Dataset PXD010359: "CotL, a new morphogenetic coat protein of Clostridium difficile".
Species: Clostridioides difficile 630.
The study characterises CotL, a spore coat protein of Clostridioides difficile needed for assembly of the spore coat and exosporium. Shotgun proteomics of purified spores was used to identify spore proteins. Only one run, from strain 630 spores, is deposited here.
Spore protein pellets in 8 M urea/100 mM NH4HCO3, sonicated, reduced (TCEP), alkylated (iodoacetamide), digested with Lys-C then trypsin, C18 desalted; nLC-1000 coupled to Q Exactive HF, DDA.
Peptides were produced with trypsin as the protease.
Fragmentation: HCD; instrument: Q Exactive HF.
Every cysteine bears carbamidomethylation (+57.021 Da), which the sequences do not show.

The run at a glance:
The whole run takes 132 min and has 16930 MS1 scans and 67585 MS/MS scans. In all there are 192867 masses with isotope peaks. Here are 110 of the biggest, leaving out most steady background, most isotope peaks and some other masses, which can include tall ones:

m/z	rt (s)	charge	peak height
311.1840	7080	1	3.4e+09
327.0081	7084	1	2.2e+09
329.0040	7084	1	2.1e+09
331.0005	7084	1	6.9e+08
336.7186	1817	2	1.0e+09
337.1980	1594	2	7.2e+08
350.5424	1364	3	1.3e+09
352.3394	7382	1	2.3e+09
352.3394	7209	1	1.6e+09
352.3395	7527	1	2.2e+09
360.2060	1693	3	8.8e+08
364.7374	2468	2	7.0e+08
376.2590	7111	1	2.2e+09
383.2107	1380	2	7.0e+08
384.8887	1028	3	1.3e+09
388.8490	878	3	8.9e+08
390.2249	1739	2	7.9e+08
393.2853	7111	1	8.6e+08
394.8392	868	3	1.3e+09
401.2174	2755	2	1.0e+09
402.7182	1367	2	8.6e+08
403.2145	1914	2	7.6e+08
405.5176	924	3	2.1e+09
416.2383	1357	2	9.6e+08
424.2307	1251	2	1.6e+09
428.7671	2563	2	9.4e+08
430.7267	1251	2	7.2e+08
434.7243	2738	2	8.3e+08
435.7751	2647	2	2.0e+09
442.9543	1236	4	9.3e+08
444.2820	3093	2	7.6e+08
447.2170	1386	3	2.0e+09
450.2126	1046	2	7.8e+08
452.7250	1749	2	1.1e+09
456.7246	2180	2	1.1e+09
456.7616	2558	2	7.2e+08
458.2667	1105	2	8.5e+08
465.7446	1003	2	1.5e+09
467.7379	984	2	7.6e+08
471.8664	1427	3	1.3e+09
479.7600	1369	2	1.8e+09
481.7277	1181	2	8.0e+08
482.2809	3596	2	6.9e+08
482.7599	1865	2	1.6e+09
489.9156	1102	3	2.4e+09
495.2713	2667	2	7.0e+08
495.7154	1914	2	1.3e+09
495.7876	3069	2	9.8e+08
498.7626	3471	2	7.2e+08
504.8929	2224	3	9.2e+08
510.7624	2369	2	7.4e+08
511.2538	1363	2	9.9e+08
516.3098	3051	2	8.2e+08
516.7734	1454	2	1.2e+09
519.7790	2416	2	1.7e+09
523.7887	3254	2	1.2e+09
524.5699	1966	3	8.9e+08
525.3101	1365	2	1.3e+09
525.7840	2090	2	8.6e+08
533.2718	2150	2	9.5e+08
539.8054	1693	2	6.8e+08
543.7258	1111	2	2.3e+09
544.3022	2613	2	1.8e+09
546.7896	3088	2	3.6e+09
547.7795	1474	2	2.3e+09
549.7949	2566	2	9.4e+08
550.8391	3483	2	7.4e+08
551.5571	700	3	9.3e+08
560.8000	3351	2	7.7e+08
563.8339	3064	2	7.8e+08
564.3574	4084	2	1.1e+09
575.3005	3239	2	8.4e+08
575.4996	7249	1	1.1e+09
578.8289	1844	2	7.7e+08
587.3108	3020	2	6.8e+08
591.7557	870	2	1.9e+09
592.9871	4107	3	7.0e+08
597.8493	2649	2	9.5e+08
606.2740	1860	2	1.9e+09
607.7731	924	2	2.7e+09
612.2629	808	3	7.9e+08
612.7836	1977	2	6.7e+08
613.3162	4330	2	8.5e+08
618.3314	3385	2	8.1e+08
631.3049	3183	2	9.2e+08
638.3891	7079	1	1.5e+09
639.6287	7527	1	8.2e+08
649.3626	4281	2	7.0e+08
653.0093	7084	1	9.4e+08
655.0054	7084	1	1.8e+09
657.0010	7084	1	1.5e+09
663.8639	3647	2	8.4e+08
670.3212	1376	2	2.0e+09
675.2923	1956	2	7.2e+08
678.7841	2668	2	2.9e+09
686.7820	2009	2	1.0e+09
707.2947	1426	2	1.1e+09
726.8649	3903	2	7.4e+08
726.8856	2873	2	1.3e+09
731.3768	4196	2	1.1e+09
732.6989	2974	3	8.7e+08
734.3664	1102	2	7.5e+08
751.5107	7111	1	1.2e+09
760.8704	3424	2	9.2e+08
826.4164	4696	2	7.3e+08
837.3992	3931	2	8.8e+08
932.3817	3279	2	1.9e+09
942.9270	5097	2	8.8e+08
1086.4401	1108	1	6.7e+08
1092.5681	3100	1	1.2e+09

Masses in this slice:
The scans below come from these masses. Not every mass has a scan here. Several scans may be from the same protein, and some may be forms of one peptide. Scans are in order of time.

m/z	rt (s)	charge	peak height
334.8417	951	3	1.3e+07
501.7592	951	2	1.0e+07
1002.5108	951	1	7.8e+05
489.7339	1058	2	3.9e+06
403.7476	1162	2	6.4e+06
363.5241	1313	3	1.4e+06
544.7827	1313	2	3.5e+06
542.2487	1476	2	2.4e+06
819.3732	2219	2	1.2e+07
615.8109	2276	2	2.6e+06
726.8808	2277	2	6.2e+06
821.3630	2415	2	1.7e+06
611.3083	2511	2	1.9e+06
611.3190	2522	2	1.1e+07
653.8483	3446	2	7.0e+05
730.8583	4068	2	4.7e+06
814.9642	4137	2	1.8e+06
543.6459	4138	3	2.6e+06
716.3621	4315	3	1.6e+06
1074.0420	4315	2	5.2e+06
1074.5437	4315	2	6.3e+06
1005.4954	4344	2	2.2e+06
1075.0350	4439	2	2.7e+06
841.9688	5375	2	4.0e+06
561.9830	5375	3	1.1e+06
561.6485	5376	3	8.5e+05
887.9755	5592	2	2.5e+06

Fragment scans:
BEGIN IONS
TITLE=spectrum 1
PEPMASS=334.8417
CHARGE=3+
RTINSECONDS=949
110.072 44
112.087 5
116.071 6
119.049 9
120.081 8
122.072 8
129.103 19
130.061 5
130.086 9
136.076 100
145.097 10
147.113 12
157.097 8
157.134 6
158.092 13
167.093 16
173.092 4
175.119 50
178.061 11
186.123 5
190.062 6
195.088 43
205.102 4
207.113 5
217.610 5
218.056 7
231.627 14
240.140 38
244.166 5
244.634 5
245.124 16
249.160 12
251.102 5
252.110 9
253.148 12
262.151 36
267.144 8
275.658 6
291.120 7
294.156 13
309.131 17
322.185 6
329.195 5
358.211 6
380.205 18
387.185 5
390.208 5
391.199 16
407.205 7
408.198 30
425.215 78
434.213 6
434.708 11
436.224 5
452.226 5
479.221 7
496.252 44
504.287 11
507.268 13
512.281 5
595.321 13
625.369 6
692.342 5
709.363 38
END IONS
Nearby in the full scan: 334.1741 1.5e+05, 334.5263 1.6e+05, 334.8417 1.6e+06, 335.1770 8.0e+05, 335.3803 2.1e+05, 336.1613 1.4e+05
Labelled peaks: 175.119 is y1 +R | 262.151 is y2 +S | 425.215 is y3 +Y | 496.252 is y4 +A | 595.321 is y5 +V | 709.363 is y6 +N | 452.226 is y8 2+ +GH | 157.097 is b2 +VG | 294.156 is b3 +H | 408.198 is b4 +N | 507.268 is b5 +V | 158.092 is y1-NH3 | 245.124 is y2-NH3 | 407.205 is y3-H2O | 479.221 is y4-NH3 | 692.342 is y6-NH3 | 129.103 is a2 | 380.205 is a4 | 167.093 is int(GH-CO) | 195.088 is int(GH) | 251.102 is int(YS) | 252.110 is int(HN) | 309.131 is int(GHN) | 110.072 is imm H | 112.087 is imm R-NH3 | 136.076 is imm Y
ID: VGHNVAYSR [99%]
Source protein: Ethanolamine acetaldehyde oxydoreductase (eutE, Q187M7)

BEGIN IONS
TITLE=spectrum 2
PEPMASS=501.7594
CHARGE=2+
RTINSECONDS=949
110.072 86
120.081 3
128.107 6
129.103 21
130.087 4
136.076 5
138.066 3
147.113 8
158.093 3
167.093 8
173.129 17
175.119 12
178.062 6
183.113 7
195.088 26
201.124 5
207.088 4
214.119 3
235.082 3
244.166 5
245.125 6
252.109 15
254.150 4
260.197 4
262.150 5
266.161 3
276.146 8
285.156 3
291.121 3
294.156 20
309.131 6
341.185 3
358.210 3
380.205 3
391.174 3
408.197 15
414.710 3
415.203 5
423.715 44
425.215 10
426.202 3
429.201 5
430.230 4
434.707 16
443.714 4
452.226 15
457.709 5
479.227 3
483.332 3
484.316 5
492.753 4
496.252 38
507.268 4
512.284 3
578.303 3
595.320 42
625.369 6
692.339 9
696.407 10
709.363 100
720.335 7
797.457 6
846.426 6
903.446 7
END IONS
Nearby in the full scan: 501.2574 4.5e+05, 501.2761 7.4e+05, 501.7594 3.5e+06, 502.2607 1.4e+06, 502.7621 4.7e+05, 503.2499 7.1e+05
Same neutral mass as scan 1, at another charge and at about the same time. Recurring here: that scan's b5, y1, y2, y3, y4, y5, y6 and y8 2+.
Labelled peaks: 175.119 is y1 +R | 262.150 is y2 +S | 425.215 is y3 +Y | 496.252 is y4 +A | 595.320 is y5 +V | 709.363 is y6 +N | 846.426 is y7 +H | 423.715 is y7 2+ | 903.446 is y8 +G | 452.226 is y8 2+ | 294.156 is b3 +VGH | 408.197 is b4 +N | 507.268 is b5 +V | 578.303 is b6 +A | 158.093 is y1-NH3 | 245.125 is y2-NH3 | 479.227 is y4-NH3 | 692.339 is y6-NH3 | 415.203 is y7-NH3 2+ | 443.714 is y8-NH3 2+ | 276.146 is b3-H2O | 391.174 is b4-NH3 | 129.103 is a2 | 266.161 is a3 | 380.205 is a4 | 492.753 is precursor-H2O 2+ | 167.093 is int(GH-CO) | 195.088 is int(GH) | 214.119 is int(NV) | 252.109 is int(HN) | 285.156 is int(NVA) | 309.131 is int(GHN) | 110.072 is imm H | 136.076 is imm Y
ID: VGHNVAYSR [99%]
Source protein: Ethanolamine acetaldehyde oxydoreductase (eutE, Q187M7)

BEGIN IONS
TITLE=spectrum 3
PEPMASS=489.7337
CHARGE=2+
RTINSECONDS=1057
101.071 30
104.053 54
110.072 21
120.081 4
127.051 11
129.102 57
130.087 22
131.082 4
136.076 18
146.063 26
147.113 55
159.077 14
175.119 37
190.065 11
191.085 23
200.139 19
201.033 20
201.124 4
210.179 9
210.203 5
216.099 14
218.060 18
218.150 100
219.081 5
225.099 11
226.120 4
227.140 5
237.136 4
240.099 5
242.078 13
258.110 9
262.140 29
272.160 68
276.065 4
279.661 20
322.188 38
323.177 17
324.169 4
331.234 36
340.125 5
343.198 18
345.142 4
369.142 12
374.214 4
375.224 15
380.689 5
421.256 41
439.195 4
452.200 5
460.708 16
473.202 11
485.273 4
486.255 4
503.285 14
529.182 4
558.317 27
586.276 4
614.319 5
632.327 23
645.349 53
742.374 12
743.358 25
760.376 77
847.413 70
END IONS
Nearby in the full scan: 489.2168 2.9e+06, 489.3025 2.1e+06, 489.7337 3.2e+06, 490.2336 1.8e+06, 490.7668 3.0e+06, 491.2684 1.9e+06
Labelled peaks: 147.113 is y1 +K | 262.140 is y2 +D | 375.224 is y3 +I | 503.285 is y4 +Q | 632.327 is y5 +E | 760.376 is y6 +Q | 380.689 is y6 2+ | 847.413 is y7 +S | 219.081 is b2 +MS | 129.102 is y1-H2O | 130.087 is y1-NH3 | 485.273 is y4-H2O | 486.255 is y4-NH3 | 614.319 is y5-H2O | 742.374 is y6-H2O | 743.358 is y6-NH3 | 191.085 is a2 | 345.142 is int(SQE) | 473.202 is int(SQEQ) | 101.071 is imm Q | 104.053 is imm M
ID: MSQEQIDK [99%]
Source protein: Ethanolamine acetaldehyde oxydoreductase (eutE, Q187M7)

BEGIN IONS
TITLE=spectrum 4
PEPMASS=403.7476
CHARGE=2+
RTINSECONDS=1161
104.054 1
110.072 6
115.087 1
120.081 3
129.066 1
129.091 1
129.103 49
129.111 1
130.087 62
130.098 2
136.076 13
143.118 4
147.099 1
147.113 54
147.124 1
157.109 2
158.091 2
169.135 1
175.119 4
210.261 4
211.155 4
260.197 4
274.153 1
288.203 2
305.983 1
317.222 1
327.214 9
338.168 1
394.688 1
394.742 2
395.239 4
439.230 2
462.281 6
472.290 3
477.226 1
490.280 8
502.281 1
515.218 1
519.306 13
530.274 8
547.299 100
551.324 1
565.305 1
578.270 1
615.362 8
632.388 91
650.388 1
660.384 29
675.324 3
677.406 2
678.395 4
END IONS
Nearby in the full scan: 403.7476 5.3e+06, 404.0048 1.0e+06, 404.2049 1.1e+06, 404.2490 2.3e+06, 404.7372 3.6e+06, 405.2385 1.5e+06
Labelled peaks: 147.113 is y1 +K | 260.197 is y2 +I | 317.222 is y3 +G | 551.324 is y5 +AY | 650.388 is y6 +V | 327.214 is b3 +RVA | 490.280 is b4 +Y | 547.299 is b5 +G | 274.153 is b5 2+ | 660.384 is b6 +I | 129.103 is y1-H2O | 130.087 is y1-NH3 | 530.274 is b5-NH3 | 462.281 is a4 | 519.306 is a5 | 632.388 is a6 | 394.742 is precursor-H2O 2+ | 395.239 is precursor-NH3 2+ | 136.076 is imm Y
ID: RVAYGIK [99%]
Source protein: Ethanolamine acetaldehyde oxydoreductase (eutE, Q187M7)

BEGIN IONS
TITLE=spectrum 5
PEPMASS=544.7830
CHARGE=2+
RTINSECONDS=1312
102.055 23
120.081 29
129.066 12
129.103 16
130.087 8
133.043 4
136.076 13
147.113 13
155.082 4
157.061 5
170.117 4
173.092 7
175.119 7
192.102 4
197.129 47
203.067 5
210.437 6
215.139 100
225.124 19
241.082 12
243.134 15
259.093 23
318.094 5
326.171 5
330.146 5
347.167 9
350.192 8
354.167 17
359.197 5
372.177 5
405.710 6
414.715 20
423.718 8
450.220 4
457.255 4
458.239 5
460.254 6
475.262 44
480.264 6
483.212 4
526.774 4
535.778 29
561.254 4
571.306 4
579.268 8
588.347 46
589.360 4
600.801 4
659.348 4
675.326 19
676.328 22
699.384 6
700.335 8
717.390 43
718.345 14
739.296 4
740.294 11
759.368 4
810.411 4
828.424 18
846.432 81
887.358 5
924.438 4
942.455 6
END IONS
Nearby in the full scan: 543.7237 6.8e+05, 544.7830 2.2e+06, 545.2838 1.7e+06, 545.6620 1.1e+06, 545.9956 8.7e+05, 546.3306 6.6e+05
Labelled peaks: 147.113 is y1 +K | 475.262 is y4 +GRD | 588.347 is y5 +L | 717.390 is y6 +E | 359.197 is y6 2+ | 846.432 is y7 +E | 423.718 is y7 2+ | 480.264 is y8 2+ +I | 243.134 is b2 +EI | 372.177 is b3 +E | 942.455 is b8 | 129.103 is y1-H2O | 130.087 is y1-NH3 | 457.255 is y4-H2O | 458.239 is y4-NH3 | 699.384 is y6-H2O | 350.192 is y6-H2O 2+ | 828.424 is y7-H2O | 414.715 is y7-H2O 2+ | 225.124 is b2-H2O | 354.167 is b3-H2O | 483.212 is b4-H2O | 924.438 is b8-H2O | 102.055 is a1 | 215.139 is a2 | 535.778 is precursor-H2O 2+ | 241.082 is int(EE-H2O) | 259.093 is int(EE)
ID: EIEELGRDK [99%]
Source protein: Ethanolamine acetaldehyde oxydoreductase (eutE, Q187M7)

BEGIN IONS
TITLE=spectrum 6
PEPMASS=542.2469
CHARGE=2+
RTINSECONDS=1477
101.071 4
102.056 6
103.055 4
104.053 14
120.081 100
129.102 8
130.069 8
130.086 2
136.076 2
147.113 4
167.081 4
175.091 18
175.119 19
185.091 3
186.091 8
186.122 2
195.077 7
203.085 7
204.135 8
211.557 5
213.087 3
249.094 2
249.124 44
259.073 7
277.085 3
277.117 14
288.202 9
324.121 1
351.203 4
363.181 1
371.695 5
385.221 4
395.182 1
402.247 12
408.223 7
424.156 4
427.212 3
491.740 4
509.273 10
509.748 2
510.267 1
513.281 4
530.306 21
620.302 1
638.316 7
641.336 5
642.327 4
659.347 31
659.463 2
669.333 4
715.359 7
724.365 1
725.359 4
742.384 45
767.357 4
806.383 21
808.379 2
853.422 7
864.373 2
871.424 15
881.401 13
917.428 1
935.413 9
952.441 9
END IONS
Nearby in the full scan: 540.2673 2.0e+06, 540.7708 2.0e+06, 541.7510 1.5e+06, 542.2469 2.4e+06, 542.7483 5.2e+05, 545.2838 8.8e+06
Labelled peaks: 147.113 is y1 +K | 204.135 is y2 +G | 351.203 is y3 +F | 408.223 is y4 +G | 509.273 is y5 +T | 638.316 is y6 +E | 767.357 is y7 +E | 881.401 is y8 +N | 952.441 is y9 +A | 203.085 is b2 +MA | 129.102 is y1-H2O | 130.086 is y1-NH3 | 186.122 is y2-H2O | 620.302 is y6-H2O | 864.373 is y8-NH3 | 935.413 is y9-NH3 | 175.091 is a2 | 102.056 is imm E | 104.053 is imm M | 120.081 is imm F
ID: MANEETGFGK [90%]
Source protein: Ethanolamine acetaldehyde oxydoreductase (eutE, Q187M7)

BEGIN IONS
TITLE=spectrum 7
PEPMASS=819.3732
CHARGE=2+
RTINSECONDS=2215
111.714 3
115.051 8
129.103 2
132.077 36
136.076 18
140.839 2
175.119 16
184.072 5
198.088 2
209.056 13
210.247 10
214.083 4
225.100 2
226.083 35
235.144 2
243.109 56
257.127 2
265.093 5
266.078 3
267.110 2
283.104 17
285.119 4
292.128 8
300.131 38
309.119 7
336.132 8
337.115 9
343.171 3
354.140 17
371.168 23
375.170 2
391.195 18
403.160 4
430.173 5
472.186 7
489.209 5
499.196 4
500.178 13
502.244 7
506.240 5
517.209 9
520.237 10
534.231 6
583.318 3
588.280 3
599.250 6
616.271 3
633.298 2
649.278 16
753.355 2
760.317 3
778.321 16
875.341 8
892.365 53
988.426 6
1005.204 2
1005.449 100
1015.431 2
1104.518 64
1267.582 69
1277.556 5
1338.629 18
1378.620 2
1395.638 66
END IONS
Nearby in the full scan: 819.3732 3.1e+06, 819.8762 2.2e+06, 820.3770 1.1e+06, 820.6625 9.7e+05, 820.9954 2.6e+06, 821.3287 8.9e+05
Labelled peaks: 175.119 is y1 +R | 391.195 is y3 +SE | 520.237 is y4 +E | 649.278 is y5 +E | 778.321 is y6 +E | 892.365 is y7 +N | 1005.449 is y8 +L | 1104.518 is y9 +V | 1267.582 is y10 +Y | 1338.629 is y11 +A | 1395.638 is y12 +G | 243.109 is b2 +NQ | 300.131 is b3 +G | 371.168 is b4 +A | 534.231 is b5 +Y | 633.298 is b6 +V | 760.317 is y6-H2O | 875.341 is y7-NH3 | 988.426 is y8-NH3 | 1378.620 is y12-NH3 | 753.355 is y13-H2O 2+ | 225.100 is b2-H2O | 226.083 is b2-NH3 | 283.104 is b3-NH3 | 354.140 is b4-NH3 | 517.209 is b5-NH3 | 616.271 is b6-NH3 | 343.171 is a4 | 506.240 is a5 | 257.127 is int(QGA) | 292.128 is int(GAY) | 136.076 is imm Y
ID: NQGAYVLNEEESER [99%]
Source protein: Ethanolamine acetaldehyde oxydoreductase (eutE, Q187M7)

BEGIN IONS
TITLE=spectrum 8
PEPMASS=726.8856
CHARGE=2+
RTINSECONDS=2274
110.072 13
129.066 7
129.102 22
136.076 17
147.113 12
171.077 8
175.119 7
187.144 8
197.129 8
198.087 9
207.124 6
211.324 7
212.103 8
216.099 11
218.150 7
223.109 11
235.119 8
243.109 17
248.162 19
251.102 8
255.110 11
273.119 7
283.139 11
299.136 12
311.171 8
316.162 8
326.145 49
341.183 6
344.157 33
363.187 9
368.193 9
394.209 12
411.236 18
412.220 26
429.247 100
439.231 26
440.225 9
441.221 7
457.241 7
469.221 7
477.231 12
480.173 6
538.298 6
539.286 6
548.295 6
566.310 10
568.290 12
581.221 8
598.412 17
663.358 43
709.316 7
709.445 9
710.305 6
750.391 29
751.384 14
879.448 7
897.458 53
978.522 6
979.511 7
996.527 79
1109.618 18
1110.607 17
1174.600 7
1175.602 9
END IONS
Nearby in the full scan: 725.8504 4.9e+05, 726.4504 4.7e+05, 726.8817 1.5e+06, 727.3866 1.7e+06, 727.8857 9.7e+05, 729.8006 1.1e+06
Labelled peaks: 147.113 is y1 +K | 218.150 is y2 +A | 429.247 is y4 +PN | 566.310 is y5 +H | 663.358 is y6 +P | 750.391 is y7 +S | 897.458 is y8 +F | 996.527 is y9 +V | 1109.618 is y10 +I | 129.066 is b2 +AG | 243.109 is b3 +N | 344.157 is b4 +T | 457.241 is b5 +I | 129.102 is y1-H2O | 411.236 is y4-H2O | 412.220 is y4-NH3 | 879.448 is y8-H2O | 440.225 is y8-H2O 2+ | 978.522 is y9-H2O | 326.145 is b4-H2O | 439.231 is b5-H2O | 538.298 is b6-H2O | 539.286 is b6-NH3 | 316.162 is a4 | 198.087 is int(NT-H2O) | 207.124 is int(PH-CO) | 212.103 is int(PN) | 216.099 is int(NT) | 235.119 is int(PH) | 255.110 is int(GNT-H2O) | 273.119 is int(GNT) | 283.139 is int(PNA) | 469.221 is int(FSPH) | 110.072 is imm H
ID: AGNTIVFSPHPNAK [99%]
Source protein: Ethanolamine acetaldehyde oxydoreductase (eutE, Q187M7)

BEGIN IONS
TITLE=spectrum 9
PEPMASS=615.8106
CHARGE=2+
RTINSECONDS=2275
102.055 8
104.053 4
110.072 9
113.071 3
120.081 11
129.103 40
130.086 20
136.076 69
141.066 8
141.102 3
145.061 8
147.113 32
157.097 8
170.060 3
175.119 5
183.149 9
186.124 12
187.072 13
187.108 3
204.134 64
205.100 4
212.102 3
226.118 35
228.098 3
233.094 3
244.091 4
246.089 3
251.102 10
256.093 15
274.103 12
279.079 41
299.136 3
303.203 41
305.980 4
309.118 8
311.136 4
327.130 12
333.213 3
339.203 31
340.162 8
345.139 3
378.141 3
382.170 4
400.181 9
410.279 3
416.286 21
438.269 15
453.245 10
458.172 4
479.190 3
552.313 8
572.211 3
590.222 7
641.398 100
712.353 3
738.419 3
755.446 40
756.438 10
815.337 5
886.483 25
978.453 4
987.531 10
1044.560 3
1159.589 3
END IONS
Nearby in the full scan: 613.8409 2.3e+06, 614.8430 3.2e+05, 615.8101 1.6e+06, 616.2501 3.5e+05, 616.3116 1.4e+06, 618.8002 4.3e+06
Labelled peaks: 147.113 is y1 +K | 204.134 is y2 +G | 303.203 is y3 +V | 416.286 is y4 +I | 641.398 is y6 +PQ | 755.446 is y7 +N | 886.483 is y8 +M | 987.531 is y9 +T | 1044.560 is y10 +G | 1159.589 is y11 +N(deam) | 187.072 is b2 +AN(deam) | 244.091 is b3 +G | 345.139 is b4 +T | 590.222 is b6 +MN | 815.337 is b8 +PQ | 129.103 is y1-H2O | 130.086 is y1-NH3 | 186.124 is y2-H2O | 187.108 is y2-NH3 | 738.419 is y7-NH3 | 327.130 is b4-H2O | 458.172 is b5-H2O | 572.211 is b6-H2O | 157.097 is int(VG) | 205.100 is int(TM-CO) | 212.102 is int(NP) | 226.118 is int(PQ) | 233.094 is int(TM) | 246.089 is int(MN) | 256.093 is int(N(deam)GT-H2O) | 274.103 is int(N(deam)GT) | 339.203 is int(PQI) | 340.162 is int(NPQ) | 438.269 is int(PQIV) | 453.245 is int(NPQI) | 104.053 is imm M
ID: AN(deam)GTMNPQIVGK [99%]
Source protein: Ethanolamine acetaldehyde oxydoreductase (eutE, Q187M7)

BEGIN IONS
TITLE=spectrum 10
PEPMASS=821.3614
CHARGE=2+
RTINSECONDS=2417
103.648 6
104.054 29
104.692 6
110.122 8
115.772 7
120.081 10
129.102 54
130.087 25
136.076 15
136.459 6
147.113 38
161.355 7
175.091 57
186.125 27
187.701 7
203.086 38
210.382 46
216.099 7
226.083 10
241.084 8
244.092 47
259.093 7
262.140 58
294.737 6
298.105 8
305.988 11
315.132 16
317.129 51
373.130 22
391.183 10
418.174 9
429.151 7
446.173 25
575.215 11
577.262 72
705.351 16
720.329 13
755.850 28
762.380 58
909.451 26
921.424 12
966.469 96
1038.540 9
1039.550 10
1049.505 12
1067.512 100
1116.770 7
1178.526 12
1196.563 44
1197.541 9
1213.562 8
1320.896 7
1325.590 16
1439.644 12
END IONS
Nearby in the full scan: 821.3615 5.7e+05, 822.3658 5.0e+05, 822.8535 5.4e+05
Compared with scan 6, this peptide measures about 558.23 Da heavier. Shared peaks include scan 6's b2 and y1. Moved by the same mass: scan 6's y2 to 762.380 (y6 here), y3 to 909.451 (y7 here), y4 to 966.469 (y8 here), y5 to 1067.512 (y9 here), y6 to 1196.563 (y10 here).
Labelled peaks: 147.113 is y1 +K | 262.140 is y2 +D | 391.183 is y3 +E | 577.262 is y4 +W | 705.351 is y5 +K | 762.380 is y6 +G | 909.451 is y7 +F | 966.469 is y8 +G | 1067.512 is y9 +T | 1196.563 is y10 +E | 1325.590 is y11 +E | 1439.644 is y12 +N | 720.329 is y12 2+ | 755.850 is y13 2+ +A | 203.086 is b2 +MA | 317.129 is b3 +N | 446.173 is b4 +E | 575.215 is b5 +E | 129.102 is y1-H2O | 130.087 is y1-NH3 | 1049.505 is y9-H2O | 429.151 is b4-NH3 | 175.091 is a2 | 418.174 is a4 | 186.125 is int(GK) | 216.099 is int(NE-CO) | 226.083 is int(NE-H2O) | 241.084 is int(EE-H2O) | 244.092 is int(NE) | 259.093 is int(EE) | 315.132 is int(ANE) | 104.054 is imm M | 120.081 is imm F
ID: MANEETGFGKWEDK [99%]
Source protein: Ethanolamine acetaldehyde oxydoreductase (eutE, Q187M7)

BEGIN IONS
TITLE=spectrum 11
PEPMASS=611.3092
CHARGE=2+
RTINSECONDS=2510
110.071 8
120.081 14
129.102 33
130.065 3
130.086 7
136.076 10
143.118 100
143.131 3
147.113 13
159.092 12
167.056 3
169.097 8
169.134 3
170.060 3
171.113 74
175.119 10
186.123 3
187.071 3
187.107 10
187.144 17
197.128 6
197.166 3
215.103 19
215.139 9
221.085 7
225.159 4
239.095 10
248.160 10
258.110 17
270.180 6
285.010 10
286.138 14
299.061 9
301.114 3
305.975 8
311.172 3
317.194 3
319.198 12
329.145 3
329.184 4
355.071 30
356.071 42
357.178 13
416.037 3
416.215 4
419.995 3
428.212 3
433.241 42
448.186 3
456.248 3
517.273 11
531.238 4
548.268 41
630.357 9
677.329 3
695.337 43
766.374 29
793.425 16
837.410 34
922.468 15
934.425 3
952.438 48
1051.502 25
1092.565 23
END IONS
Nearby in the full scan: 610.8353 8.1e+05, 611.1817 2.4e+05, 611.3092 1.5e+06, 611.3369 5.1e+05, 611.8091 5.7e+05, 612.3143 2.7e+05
Labelled peaks: 147.113 is y1 +K | 248.160 is y2 +T | 319.198 is y3 +A | 433.241 is y4 +N | 548.268 is y5 +N(deam) | 695.337 is y6 +F | 766.374 is y7 +A | 837.410 is y8 +A | 952.438 is y9 +D | 1051.502 is y10 +V | 171.113 is b2 +AV | 270.180 is b3 +V | 456.248 is b5 +DA | 129.102 is y1-H2O | 130.086 is y1-NH3 | 416.215 is y4-NH3 | 531.238 is y5-NH3 | 677.329 is y6-H2O | 934.425 is y9-H2O | 143.118 is a2 | 187.071 is int(DA) | 187.107 is int(VD-CO) | 215.103 is int(VD) | 258.110 is int(DAA) | 286.138 is int(VDA) | 301.114 is int(N(deam)NA) | 357.178 is int(VDAA) | 448.186 is int(AFN(deam)N) | 120.081 is imm F
ID: AVVDAAFN(deam)NATK [98%]
Source protein: Ethanolamine acetaldehyde oxydoreductase (eutE, Q187M7)

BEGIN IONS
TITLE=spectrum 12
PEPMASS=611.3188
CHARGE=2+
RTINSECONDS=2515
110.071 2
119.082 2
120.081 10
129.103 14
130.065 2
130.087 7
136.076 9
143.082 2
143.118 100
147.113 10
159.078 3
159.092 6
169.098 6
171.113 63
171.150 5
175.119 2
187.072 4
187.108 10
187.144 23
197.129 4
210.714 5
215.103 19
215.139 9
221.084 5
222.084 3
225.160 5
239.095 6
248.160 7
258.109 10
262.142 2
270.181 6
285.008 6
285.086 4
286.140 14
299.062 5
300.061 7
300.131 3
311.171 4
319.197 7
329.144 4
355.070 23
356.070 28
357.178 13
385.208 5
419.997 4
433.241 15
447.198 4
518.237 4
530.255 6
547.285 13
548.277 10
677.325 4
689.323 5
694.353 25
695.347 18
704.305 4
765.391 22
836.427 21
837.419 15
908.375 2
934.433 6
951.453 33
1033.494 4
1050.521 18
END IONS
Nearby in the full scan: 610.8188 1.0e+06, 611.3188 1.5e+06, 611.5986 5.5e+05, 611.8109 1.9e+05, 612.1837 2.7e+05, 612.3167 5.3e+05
Labelled peaks: 147.113 is y1 +K | 248.160 is y2 +T | 319.197 is y3 +A | 433.241 is y4 +N | 547.285 is y5 +N | 694.353 is y6 +F | 765.391 is y7 +A | 836.427 is y8 +A | 951.453 is y9 +D | 1050.521 is y10 +V | 171.113 is b2 +AV | 270.181 is b3 +V | 385.208 is b4 +D | 129.103 is y1-H2O | 130.087 is y1-NH3 | 530.255 is y5-NH3 | 677.325 is y6-NH3 | 934.433 is y9-NH3 | 1033.494 is y10-NH3 | 143.118 is a2 | 143.082 is int(AA) | 159.078 is int(DA-CO) | 187.072 is int(DA) | 187.108 is int(VD-CO) | 215.103 is int(VD) | 258.109 is int(DAA) | 286.140 is int(VDA) | 300.131 is int(NNA) | 357.178 is int(VDAA) | 447.198 is int(AFNN) | 120.081 is imm F
ID: AVVDAAFNNATK with an M+1 precursor [99%]
Source protein: Ethanolamine acetaldehyde oxydoreductase (eutE, Q187M7)

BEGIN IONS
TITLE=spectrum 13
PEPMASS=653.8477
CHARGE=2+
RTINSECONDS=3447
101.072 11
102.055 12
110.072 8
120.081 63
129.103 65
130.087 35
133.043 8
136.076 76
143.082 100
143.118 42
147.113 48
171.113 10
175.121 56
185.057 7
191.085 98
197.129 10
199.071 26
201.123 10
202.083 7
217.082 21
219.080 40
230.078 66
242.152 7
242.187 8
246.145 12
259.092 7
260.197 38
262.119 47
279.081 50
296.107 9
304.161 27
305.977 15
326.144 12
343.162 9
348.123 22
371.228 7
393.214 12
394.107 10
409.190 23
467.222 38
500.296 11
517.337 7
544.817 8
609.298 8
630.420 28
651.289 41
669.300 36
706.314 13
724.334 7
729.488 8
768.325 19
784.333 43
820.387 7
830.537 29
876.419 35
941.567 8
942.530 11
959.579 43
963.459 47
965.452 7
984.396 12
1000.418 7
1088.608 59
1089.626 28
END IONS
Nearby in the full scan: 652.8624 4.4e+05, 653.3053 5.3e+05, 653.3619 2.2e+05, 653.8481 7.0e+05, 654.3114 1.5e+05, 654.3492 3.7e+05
Labelled peaks: 147.113 is y1 +K | 260.197 is y2 +L | 517.337 is y4 +KE | 630.420 is y5 +L | 729.488 is y6 +V | 830.537 is y7 +T | 959.579 is y8 +E | 544.817 is y9 2+ +E | 219.080 is b2 +SM | 348.123 is b3 +E | 129.103 is y1-H2O | 130.087 is y1-NH3 | 242.187 is y2-H2O | 371.228 is y3-H2O | 941.567 is y8-H2O | 191.085 is a2 | 102.055 is imm E
ID: SMEETVLKELK [99%]
Source protein: Ethanolamine acetaldehyde oxydoreductase (eutE, Q187M7)

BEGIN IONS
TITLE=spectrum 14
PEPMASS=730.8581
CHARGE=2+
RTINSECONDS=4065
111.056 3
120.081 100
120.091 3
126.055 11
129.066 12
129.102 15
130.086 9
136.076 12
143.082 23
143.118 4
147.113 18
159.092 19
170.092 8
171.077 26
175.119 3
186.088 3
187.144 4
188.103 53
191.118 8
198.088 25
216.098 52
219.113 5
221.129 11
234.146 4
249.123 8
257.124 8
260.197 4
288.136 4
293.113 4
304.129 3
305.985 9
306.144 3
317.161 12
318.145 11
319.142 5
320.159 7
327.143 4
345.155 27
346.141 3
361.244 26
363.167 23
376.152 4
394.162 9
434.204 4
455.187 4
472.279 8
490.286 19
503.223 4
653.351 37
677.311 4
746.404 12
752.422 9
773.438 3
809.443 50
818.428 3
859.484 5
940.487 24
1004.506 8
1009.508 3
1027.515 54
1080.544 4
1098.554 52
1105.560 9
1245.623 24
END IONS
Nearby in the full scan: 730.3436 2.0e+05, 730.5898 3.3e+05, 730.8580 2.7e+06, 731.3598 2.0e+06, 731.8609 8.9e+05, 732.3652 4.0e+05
Labelled peaks: 147.113 is y1 +K | 260.197 is y2 +L | 361.244 is y3 +T | 490.286 is y4 +E | 653.351 is y5 +Y | 752.422 is y6 +V | 809.443 is y7 +G | 940.487 is y8 +M | 1027.515 is y9 +S | 1098.554 is y10 +A | 1245.623 is y11 +F | 216.098 is b2 +NT | 363.167 is b3 +F | 434.204 is b4 +A | 129.102 is y1-H2O | 130.086 is y1-NH3 | 472.279 is y4-H2O | 1009.508 is y9-H2O | 1080.544 is y10-H2O | 198.088 is b2-H2O | 345.155 is b3-H2O | 346.141 is b3-NH3 | 503.223 is b5-H2O | 188.103 is a2 | 191.118 is int(FA-CO) | 219.113 is int(FA) | 221.129 is int(TF-CO) | 249.123 is int(TF) | 288.136 is int(MGV) | 293.113 is int(YE) | 306.144 is int(FAS) | 320.159 is int(TFA) | 376.152 is int(YET-H2O) | 394.162 is int(YET) | 120.081 is imm F | 136.076 is imm Y
ID: NTFASMGVYETLK [99%]
Source protein: Ethanolamine acetaldehyde oxydoreductase (eutE, Q187M7)

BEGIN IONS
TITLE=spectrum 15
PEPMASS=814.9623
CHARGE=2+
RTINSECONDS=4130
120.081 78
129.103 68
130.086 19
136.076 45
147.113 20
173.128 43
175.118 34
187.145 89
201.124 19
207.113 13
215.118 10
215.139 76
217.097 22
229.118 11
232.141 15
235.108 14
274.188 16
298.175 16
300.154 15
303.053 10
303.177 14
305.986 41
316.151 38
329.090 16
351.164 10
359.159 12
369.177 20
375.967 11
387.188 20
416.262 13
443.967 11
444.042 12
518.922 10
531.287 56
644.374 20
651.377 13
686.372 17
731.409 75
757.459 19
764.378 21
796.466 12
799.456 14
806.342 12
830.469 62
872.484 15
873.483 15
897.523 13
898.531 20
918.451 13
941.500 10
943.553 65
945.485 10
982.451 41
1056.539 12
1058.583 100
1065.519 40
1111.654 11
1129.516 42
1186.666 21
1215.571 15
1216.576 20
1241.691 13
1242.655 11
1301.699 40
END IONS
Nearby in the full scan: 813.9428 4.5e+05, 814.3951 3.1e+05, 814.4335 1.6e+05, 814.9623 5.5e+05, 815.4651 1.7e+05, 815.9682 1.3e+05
Labelled peaks: 175.118 is y1 +R | 274.188 is y2 +V | 531.287 is y4 +QE | 644.374 is y5 +I | 731.409 is y6 +S | 830.469 is y7 +V | 943.553 is y8 +L | 1058.583 is y9 +D | 1186.666 is y10 +K | 1301.699 is y11 +D | 215.139 is b2 +TL | 686.372 is b6 | 799.456 is b7 +L | 898.531 is b8 +V | 187.145 is a2 | 173.128 is int(SI-CO) | 201.124 is int(SI) | 229.118 is int(LD)
ID: TLLDKDLVSIQEVR [99%]
Source protein: Ethanolamine acetaldehyde oxydoreductase (eutE, Q187M7)

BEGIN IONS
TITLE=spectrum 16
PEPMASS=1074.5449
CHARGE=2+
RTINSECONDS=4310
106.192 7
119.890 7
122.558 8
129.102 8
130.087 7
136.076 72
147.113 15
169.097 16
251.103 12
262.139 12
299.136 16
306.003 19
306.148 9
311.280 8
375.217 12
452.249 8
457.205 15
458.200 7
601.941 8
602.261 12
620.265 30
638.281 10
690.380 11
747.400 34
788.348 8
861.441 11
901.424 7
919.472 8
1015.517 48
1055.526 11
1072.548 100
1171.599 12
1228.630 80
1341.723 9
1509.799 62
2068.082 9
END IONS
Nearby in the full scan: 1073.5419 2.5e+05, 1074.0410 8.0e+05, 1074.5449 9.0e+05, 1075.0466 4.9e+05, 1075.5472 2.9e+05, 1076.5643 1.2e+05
Labelled peaks: 147.113 is y1 +K | 262.139 is y2 +D | 375.217 is y3 +I | 690.380 is y6 +PAF | 747.400 is y7 +G | 861.441 is y8 +N | 1015.517 is y10 +PG | 1072.548 is y11 +G | 1171.599 is y12 +V | 1228.630 is y13 +G | 1341.723 is y14 +I | 1509.799 is y16 +PA | 306.148 is b3 +AAY | 638.281 is b7 | 129.102 is y1-H2O | 130.087 is y1-NH3 | 1055.526 is y11-NH3 | 620.265 is b7-H2O | 788.348 is b9-H2O | 901.424 is b10-H2O | 169.097 is int(PA) | 251.103 is int(YS) | 136.076 is imm Y
ID: AAYSSGTPAIGVGPGNGPAFIDK with an M+1 precursor [99%]
Source protein: Ethanolamine acetaldehyde oxydoreductase (eutE, Q187M7)

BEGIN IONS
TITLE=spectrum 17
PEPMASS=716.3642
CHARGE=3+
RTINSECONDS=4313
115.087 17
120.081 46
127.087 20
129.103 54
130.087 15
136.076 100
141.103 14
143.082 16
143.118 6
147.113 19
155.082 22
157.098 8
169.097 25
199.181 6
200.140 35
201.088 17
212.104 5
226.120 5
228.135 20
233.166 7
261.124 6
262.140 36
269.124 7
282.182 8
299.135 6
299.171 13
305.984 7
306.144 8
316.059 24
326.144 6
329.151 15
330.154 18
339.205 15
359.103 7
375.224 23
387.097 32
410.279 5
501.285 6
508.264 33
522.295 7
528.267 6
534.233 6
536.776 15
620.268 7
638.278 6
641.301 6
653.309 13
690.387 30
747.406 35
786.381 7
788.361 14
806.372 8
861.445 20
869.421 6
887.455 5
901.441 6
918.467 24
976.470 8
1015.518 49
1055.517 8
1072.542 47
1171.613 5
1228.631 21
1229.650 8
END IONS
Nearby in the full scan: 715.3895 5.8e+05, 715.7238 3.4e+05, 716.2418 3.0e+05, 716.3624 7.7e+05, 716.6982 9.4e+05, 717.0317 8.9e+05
Labelled peaks: 147.113 is y1 +K | 262.140 is y2 +D | 375.224 is y3 +I | 522.295 is y4 +F | 690.387 is y6 +PA | 747.406 is y7 +G | 861.445 is y8 +N | 918.467 is y9 +G | 1015.518 is y10 +P | 508.264 is y10 2+ | 1072.542 is y11 +G | 536.776 is y11 2+ | 1171.613 is y12 +V | 1228.631 is y13 +G | 143.082 is b2 +AA | 306.144 is b3 +Y | 638.278 is b7 | 806.372 is b9 +PA | 976.470 is b11 +IG | 129.103 is y1-H2O | 130.087 is y1-NH3 | 1055.517 is y11-NH3 | 528.267 is y11-NH3 2+ | 620.268 is b7-H2O | 788.361 is b9-H2O | 901.441 is b10-H2O | 115.087 is a2 | 127.087 is int(GP-CO) | 141.103 is int(PA-CO) | 155.082 is int(GP) | 157.098 is int(GV) | 169.097 is int(PA) | 212.104 is int(GPG) | 226.120 is int(GPA) | 269.124 is int(PGN) | 282.182 is int(PAI) | 326.144 is int(GPGN) | 339.205 is int(PAIG) | 120.081 is imm F | 136.076 is imm Y
ID: AAYSSGTPAIGVGPGNGPAFIDK [99%]
Source protein: Ethanolamine acetaldehyde oxydoreductase (eutE, Q187M7)

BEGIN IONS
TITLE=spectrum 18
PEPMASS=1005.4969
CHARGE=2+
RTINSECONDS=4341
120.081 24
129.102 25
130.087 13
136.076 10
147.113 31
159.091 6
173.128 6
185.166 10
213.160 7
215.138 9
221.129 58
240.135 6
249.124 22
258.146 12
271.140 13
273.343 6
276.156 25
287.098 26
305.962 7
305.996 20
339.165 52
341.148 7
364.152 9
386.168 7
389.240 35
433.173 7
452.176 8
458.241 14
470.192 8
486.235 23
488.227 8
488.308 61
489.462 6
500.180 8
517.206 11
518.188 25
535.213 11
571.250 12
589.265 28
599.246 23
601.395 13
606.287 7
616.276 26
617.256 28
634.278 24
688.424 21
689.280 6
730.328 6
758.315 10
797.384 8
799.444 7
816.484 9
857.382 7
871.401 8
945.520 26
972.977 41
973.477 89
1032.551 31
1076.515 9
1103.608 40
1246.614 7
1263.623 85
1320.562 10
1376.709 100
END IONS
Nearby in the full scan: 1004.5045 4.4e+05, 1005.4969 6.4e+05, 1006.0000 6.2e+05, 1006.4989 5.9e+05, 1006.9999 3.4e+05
Labelled peaks: 147.113 is y1 +K | 276.156 is y2 +E | 389.240 is y3 +I | 488.308 is y4 +V | 601.395 is y5 +I | 688.424 is y6 +S | 816.484 is y7 +Q | 945.520 is y8 +E | 1032.551 is y9 +S | 1103.608 is y10 +A | 1263.623 is y11 +C | 1376.709 is y12 +I | 249.124 is b2 +TF | 364.152 is b3 +D | 535.213 is b5 +NG | 634.278 is b6 +V | 129.102 is y1-H2O | 130.087 is y1-NH3 | 258.146 is y2-H2O | 1246.614 is y11-NH3 | 517.206 is b5-H2O | 518.188 is b5-NH3 | 616.276 is b6-H2O | 617.256 is b6-NH3 | 221.129 is a2 | 606.287 is a6 | 185.166 is int(VI-CO) | 213.160 is int(VI) | 271.140 is int(NGV) | 287.098 is int(DNG) | 386.168 is int(DNGV) | 120.081 is imm F
ID: TFDNGVICASEQSIVIEK [99%]
Source protein: Ethanolamine acetaldehyde oxydoreductase (eutE, Q187M7)

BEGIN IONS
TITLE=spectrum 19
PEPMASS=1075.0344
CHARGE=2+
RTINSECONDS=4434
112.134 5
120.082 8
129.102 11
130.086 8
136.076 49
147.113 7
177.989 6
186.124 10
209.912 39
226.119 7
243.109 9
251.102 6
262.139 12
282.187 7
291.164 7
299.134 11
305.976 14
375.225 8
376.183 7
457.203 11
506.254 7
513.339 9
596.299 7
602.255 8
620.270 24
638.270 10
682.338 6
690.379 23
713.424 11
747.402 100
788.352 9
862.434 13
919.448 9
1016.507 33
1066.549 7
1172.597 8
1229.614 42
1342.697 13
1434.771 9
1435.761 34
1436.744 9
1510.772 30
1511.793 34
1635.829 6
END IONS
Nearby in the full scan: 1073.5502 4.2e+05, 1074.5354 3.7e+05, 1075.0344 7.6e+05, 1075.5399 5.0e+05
Labelled peaks: 147.113 is y1 +K | 262.139 is y2 +D | 375.225 is y3 +I | 690.379 is y6 +PAF | 747.402 is y7 +G | 862.434 is y8 +N(deam) | 1016.507 is y10 +PG | 1172.597 is y12 +VG | 1342.697 is y14 +IG | 1510.772 is y16 +PA | 638.270 is b7 | 919.448 is b10 +PAI | 1229.614 is b14 | 129.102 is y1-H2O | 130.086 is y1-NH3 | 620.270 is b7-H2O | 788.352 is b9-H2O | 226.119 is int(GPA) | 251.102 is int(YS) | 376.183 is int(FID) | 120.082 is imm F | 136.076 is imm Y
ID: AAYSSGTPAIGVGPGN(deam)GPAFIDK with an M+1 precursor [85%]
Source protein: Ethanolamine acetaldehyde oxydoreductase (eutE, Q187M7)

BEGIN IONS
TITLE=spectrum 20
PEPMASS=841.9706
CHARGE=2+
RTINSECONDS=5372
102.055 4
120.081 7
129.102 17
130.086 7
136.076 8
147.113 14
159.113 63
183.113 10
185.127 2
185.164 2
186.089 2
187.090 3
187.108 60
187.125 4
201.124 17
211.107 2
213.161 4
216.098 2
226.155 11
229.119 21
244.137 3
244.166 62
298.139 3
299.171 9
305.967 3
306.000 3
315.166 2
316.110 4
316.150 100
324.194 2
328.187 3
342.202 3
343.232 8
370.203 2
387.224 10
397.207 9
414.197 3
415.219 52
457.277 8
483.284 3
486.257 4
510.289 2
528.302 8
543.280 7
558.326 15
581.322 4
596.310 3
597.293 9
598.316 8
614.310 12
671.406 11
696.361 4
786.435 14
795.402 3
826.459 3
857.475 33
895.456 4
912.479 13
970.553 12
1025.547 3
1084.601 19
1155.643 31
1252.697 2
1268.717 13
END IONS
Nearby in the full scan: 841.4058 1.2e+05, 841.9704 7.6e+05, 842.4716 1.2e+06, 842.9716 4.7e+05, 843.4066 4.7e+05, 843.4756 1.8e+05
Labelled peaks: 147.113 is y1 +K | 244.166 is y2 +P | 343.232 is y3 +V | 457.277 is y4 +N | 558.326 is y5 +T | 671.406 is y6 +L | 786.435 is y7 +D | 857.475 is y8 +A | 970.553 is y9 +L | 1084.601 is y10 +N | 1155.643 is y11 +A | 1268.717 is y12 +I | 187.108 is b2 +SV | 316.150 is b3 +E | 415.219 is b4 +V | 528.302 is b5 +I | 826.459 is b8 +ANL | 129.102 is y1-H2O | 130.086 is y1-NH3 | 226.155 is y2-H2O | 298.139 is b3-H2O | 397.207 is b4-H2O | 510.289 is b5-H2O | 581.322 is b6-H2O | 696.361 is b7-NH3 | 159.113 is a2 | 387.224 is a4 | 185.127 is int(IA) | 185.164 is int(VI-CO) | 186.089 is int(AN) | 201.124 is int(VE-CO) | 211.107 is int(VE-H2O) | 213.161 is int(VI) | 216.098 is int(TN) | 229.119 is int(VE) | 299.171 is int(IAN) | 315.166 is int(TNV) | 324.194 is int(EVI-H2O) | 328.187 is int(VEV) | 342.202 is int(EVI) | 414.197 is int(NLAD) | 102.055 is imm E
ID: SVEVIANLADLTNVPK [99%]
Source protein: Ethanolamine acetaldehyde oxydoreductase (eutE, Q187M7)

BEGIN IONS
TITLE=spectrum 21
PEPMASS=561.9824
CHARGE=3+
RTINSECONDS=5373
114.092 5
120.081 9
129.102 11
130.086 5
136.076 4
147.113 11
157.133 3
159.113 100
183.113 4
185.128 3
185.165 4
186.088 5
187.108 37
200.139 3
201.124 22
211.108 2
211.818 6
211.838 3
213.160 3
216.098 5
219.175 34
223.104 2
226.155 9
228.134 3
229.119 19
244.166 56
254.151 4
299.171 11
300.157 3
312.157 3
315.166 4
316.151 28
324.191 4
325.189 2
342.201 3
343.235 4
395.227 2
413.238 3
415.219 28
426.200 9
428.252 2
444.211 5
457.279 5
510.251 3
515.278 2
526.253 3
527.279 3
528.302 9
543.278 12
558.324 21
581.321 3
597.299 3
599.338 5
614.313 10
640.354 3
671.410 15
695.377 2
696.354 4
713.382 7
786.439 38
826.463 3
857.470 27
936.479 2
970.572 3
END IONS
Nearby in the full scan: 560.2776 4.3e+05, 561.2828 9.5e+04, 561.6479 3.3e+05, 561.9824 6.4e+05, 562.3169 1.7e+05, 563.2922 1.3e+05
Labelled peaks: 147.113 is y1 +K | 244.166 is y2 +P | 343.235 is y3 +V | 457.279 is y4 +N | 558.324 is y5 +T | 671.410 is y6 +L | 786.439 is y7 +D | 857.470 is y8 +A | 187.108 is b2 +SV | 316.151 is b3 +E | 415.219 is b4 +V | 528.302 is b5 +I | 599.338 is b6 +A | 713.382 is b7 +N | 826.463 is b8 +L | 129.102 is y1-H2O | 130.086 is y1-NH3 | 226.155 is y2-H2O | 695.377 is b7-H2O | 696.354 is b7-NH3 | 159.113 is a2 | 157.133 is int(IA-CO) | 185.128 is int(IA) | 185.165 is int(VI-CO) | 186.088 is int(AN) | 200.139 is int(NL-CO) | 201.124 is int(VE-CO) | 211.108 is int(VE-H2O) | 213.160 is int(VI) | 216.098 is int(TN) | 228.134 is int(NL) | 229.119 is int(VE) | 299.171 is int(IAN) | 300.157 is int(LAD) | 315.166 is int(TNV) | 324.191 is int(EVI-H2O) | 342.201 is int(EVI) | 413.238 is int(EVIA) | 428.252 is int(LTNV) | 444.211 is int(DLTN)
ID: SVEVIANLADLTNVPK with an M+1 precursor [99%]
Source protein: Ethanolamine acetaldehyde oxydoreductase (eutE, Q187M7)

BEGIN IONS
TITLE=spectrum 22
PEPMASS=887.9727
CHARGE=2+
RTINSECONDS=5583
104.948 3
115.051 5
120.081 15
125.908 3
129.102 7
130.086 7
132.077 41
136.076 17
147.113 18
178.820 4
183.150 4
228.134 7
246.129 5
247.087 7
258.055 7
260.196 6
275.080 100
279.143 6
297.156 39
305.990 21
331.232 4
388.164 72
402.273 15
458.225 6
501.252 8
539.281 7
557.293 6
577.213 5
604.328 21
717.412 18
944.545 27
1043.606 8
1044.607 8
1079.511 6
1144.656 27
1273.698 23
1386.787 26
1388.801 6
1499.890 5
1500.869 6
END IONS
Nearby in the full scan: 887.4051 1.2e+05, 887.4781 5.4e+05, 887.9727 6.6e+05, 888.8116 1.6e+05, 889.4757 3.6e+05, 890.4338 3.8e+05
Labelled peaks: 147.113 is y1 +K | 260.196 is y2 +I | 331.232 is y3 +A | 402.273 is y4 +A | 604.328 is y6 +SD | 717.412 is y7 +I | 944.545 is y9 +NI | 1043.606 is y10 +V | 1144.656 is y11 +T | 1273.698 is y12 +E | 1386.787 is y13 +L | 275.080 is b2 +NC | 388.164 is b3 +I | 501.252 is b4 +L | 129.102 is y1-H2O | 130.086 is y1-NH3 | 258.055 is b2-NH3 | 247.087 is a2 | 228.134 is int(NI) | 1044.607 is y10 iso1
ID: NCILETVNIISDAAIK with an M+1 precursor [99%]
Source protein: Ethanolamine acetaldehyde oxydoreductase (eutE, Q187M7)

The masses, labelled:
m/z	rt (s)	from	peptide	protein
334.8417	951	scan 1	VGHNVAYSR	eutE
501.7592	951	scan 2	VGHNVAYSR	eutE
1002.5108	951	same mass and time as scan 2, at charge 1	VGHNVAYSR	eutE
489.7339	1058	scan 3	MSQEQIDK	eutE
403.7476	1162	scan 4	RVAYGIK	eutE
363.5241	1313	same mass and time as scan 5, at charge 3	EIEELGRDK	eutE
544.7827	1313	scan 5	EIEELGRDK	eutE
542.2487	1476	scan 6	MANEETGFGK	eutE
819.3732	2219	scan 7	NQGAYVLNEEESER	eutE
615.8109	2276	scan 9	AN(deam)GTMNPQIVGK	eutE
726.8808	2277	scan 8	AGNTIVFSPHPNAK	eutE
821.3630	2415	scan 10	MANEETGFGKWEDK	eutE
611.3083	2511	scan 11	AVVDAAFN(deam)NATK	eutE
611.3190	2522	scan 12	AVVDAAFNNATK with an M+1 precursor	eutE
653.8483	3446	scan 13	SMEETVLKELK	eutE
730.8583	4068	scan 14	NTFASMGVYETLK	eutE
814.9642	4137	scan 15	TLLDKDLVSIQEVR	eutE
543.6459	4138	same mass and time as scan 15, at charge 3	TLLDKDLVSIQEVR	eutE
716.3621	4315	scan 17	AAYSSGTPAIGVGPGNGPAFIDK	eutE
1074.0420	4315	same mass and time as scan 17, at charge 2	AAYSSGTPAIGVGPGNGPAFIDK	eutE
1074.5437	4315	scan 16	AAYSSGTPAIGVGPGNGPAFIDK with an M+1 precursor	eutE
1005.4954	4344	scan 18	TFDNGVICASEQSIVIEK	eutE
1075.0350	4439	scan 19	AAYSSGTPAIGVGPGN(deam)GPAFIDK with an M+1 precursor	eutE
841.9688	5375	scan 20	SVEVIANLADLTNVPK	eutE
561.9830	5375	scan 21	SVEVIANLADLTNVPK with an M+1 precursor	eutE
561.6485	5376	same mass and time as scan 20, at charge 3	SVEVIANLADLTNVPK	eutE
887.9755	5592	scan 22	NCILETVNIISDAAIK with an M+1 precursor	eutE

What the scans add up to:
- Scans 1, 2, 3, 4, 5, 6, 7, 8, 9, 10, 11, 12, 13, 14, 15, 16, 17, 18, 19, 20, 21 and 22: 17 peptides of Ethanolamine acetaldehyde oxydoreductase (eutE, Q187M7). These scans cover residues 2-15, 31-38, 42-53, 57-70, 74-86, 135-164, 206-228, 244-286, 294-321, 333-341 and 445-460 of its 489 residues.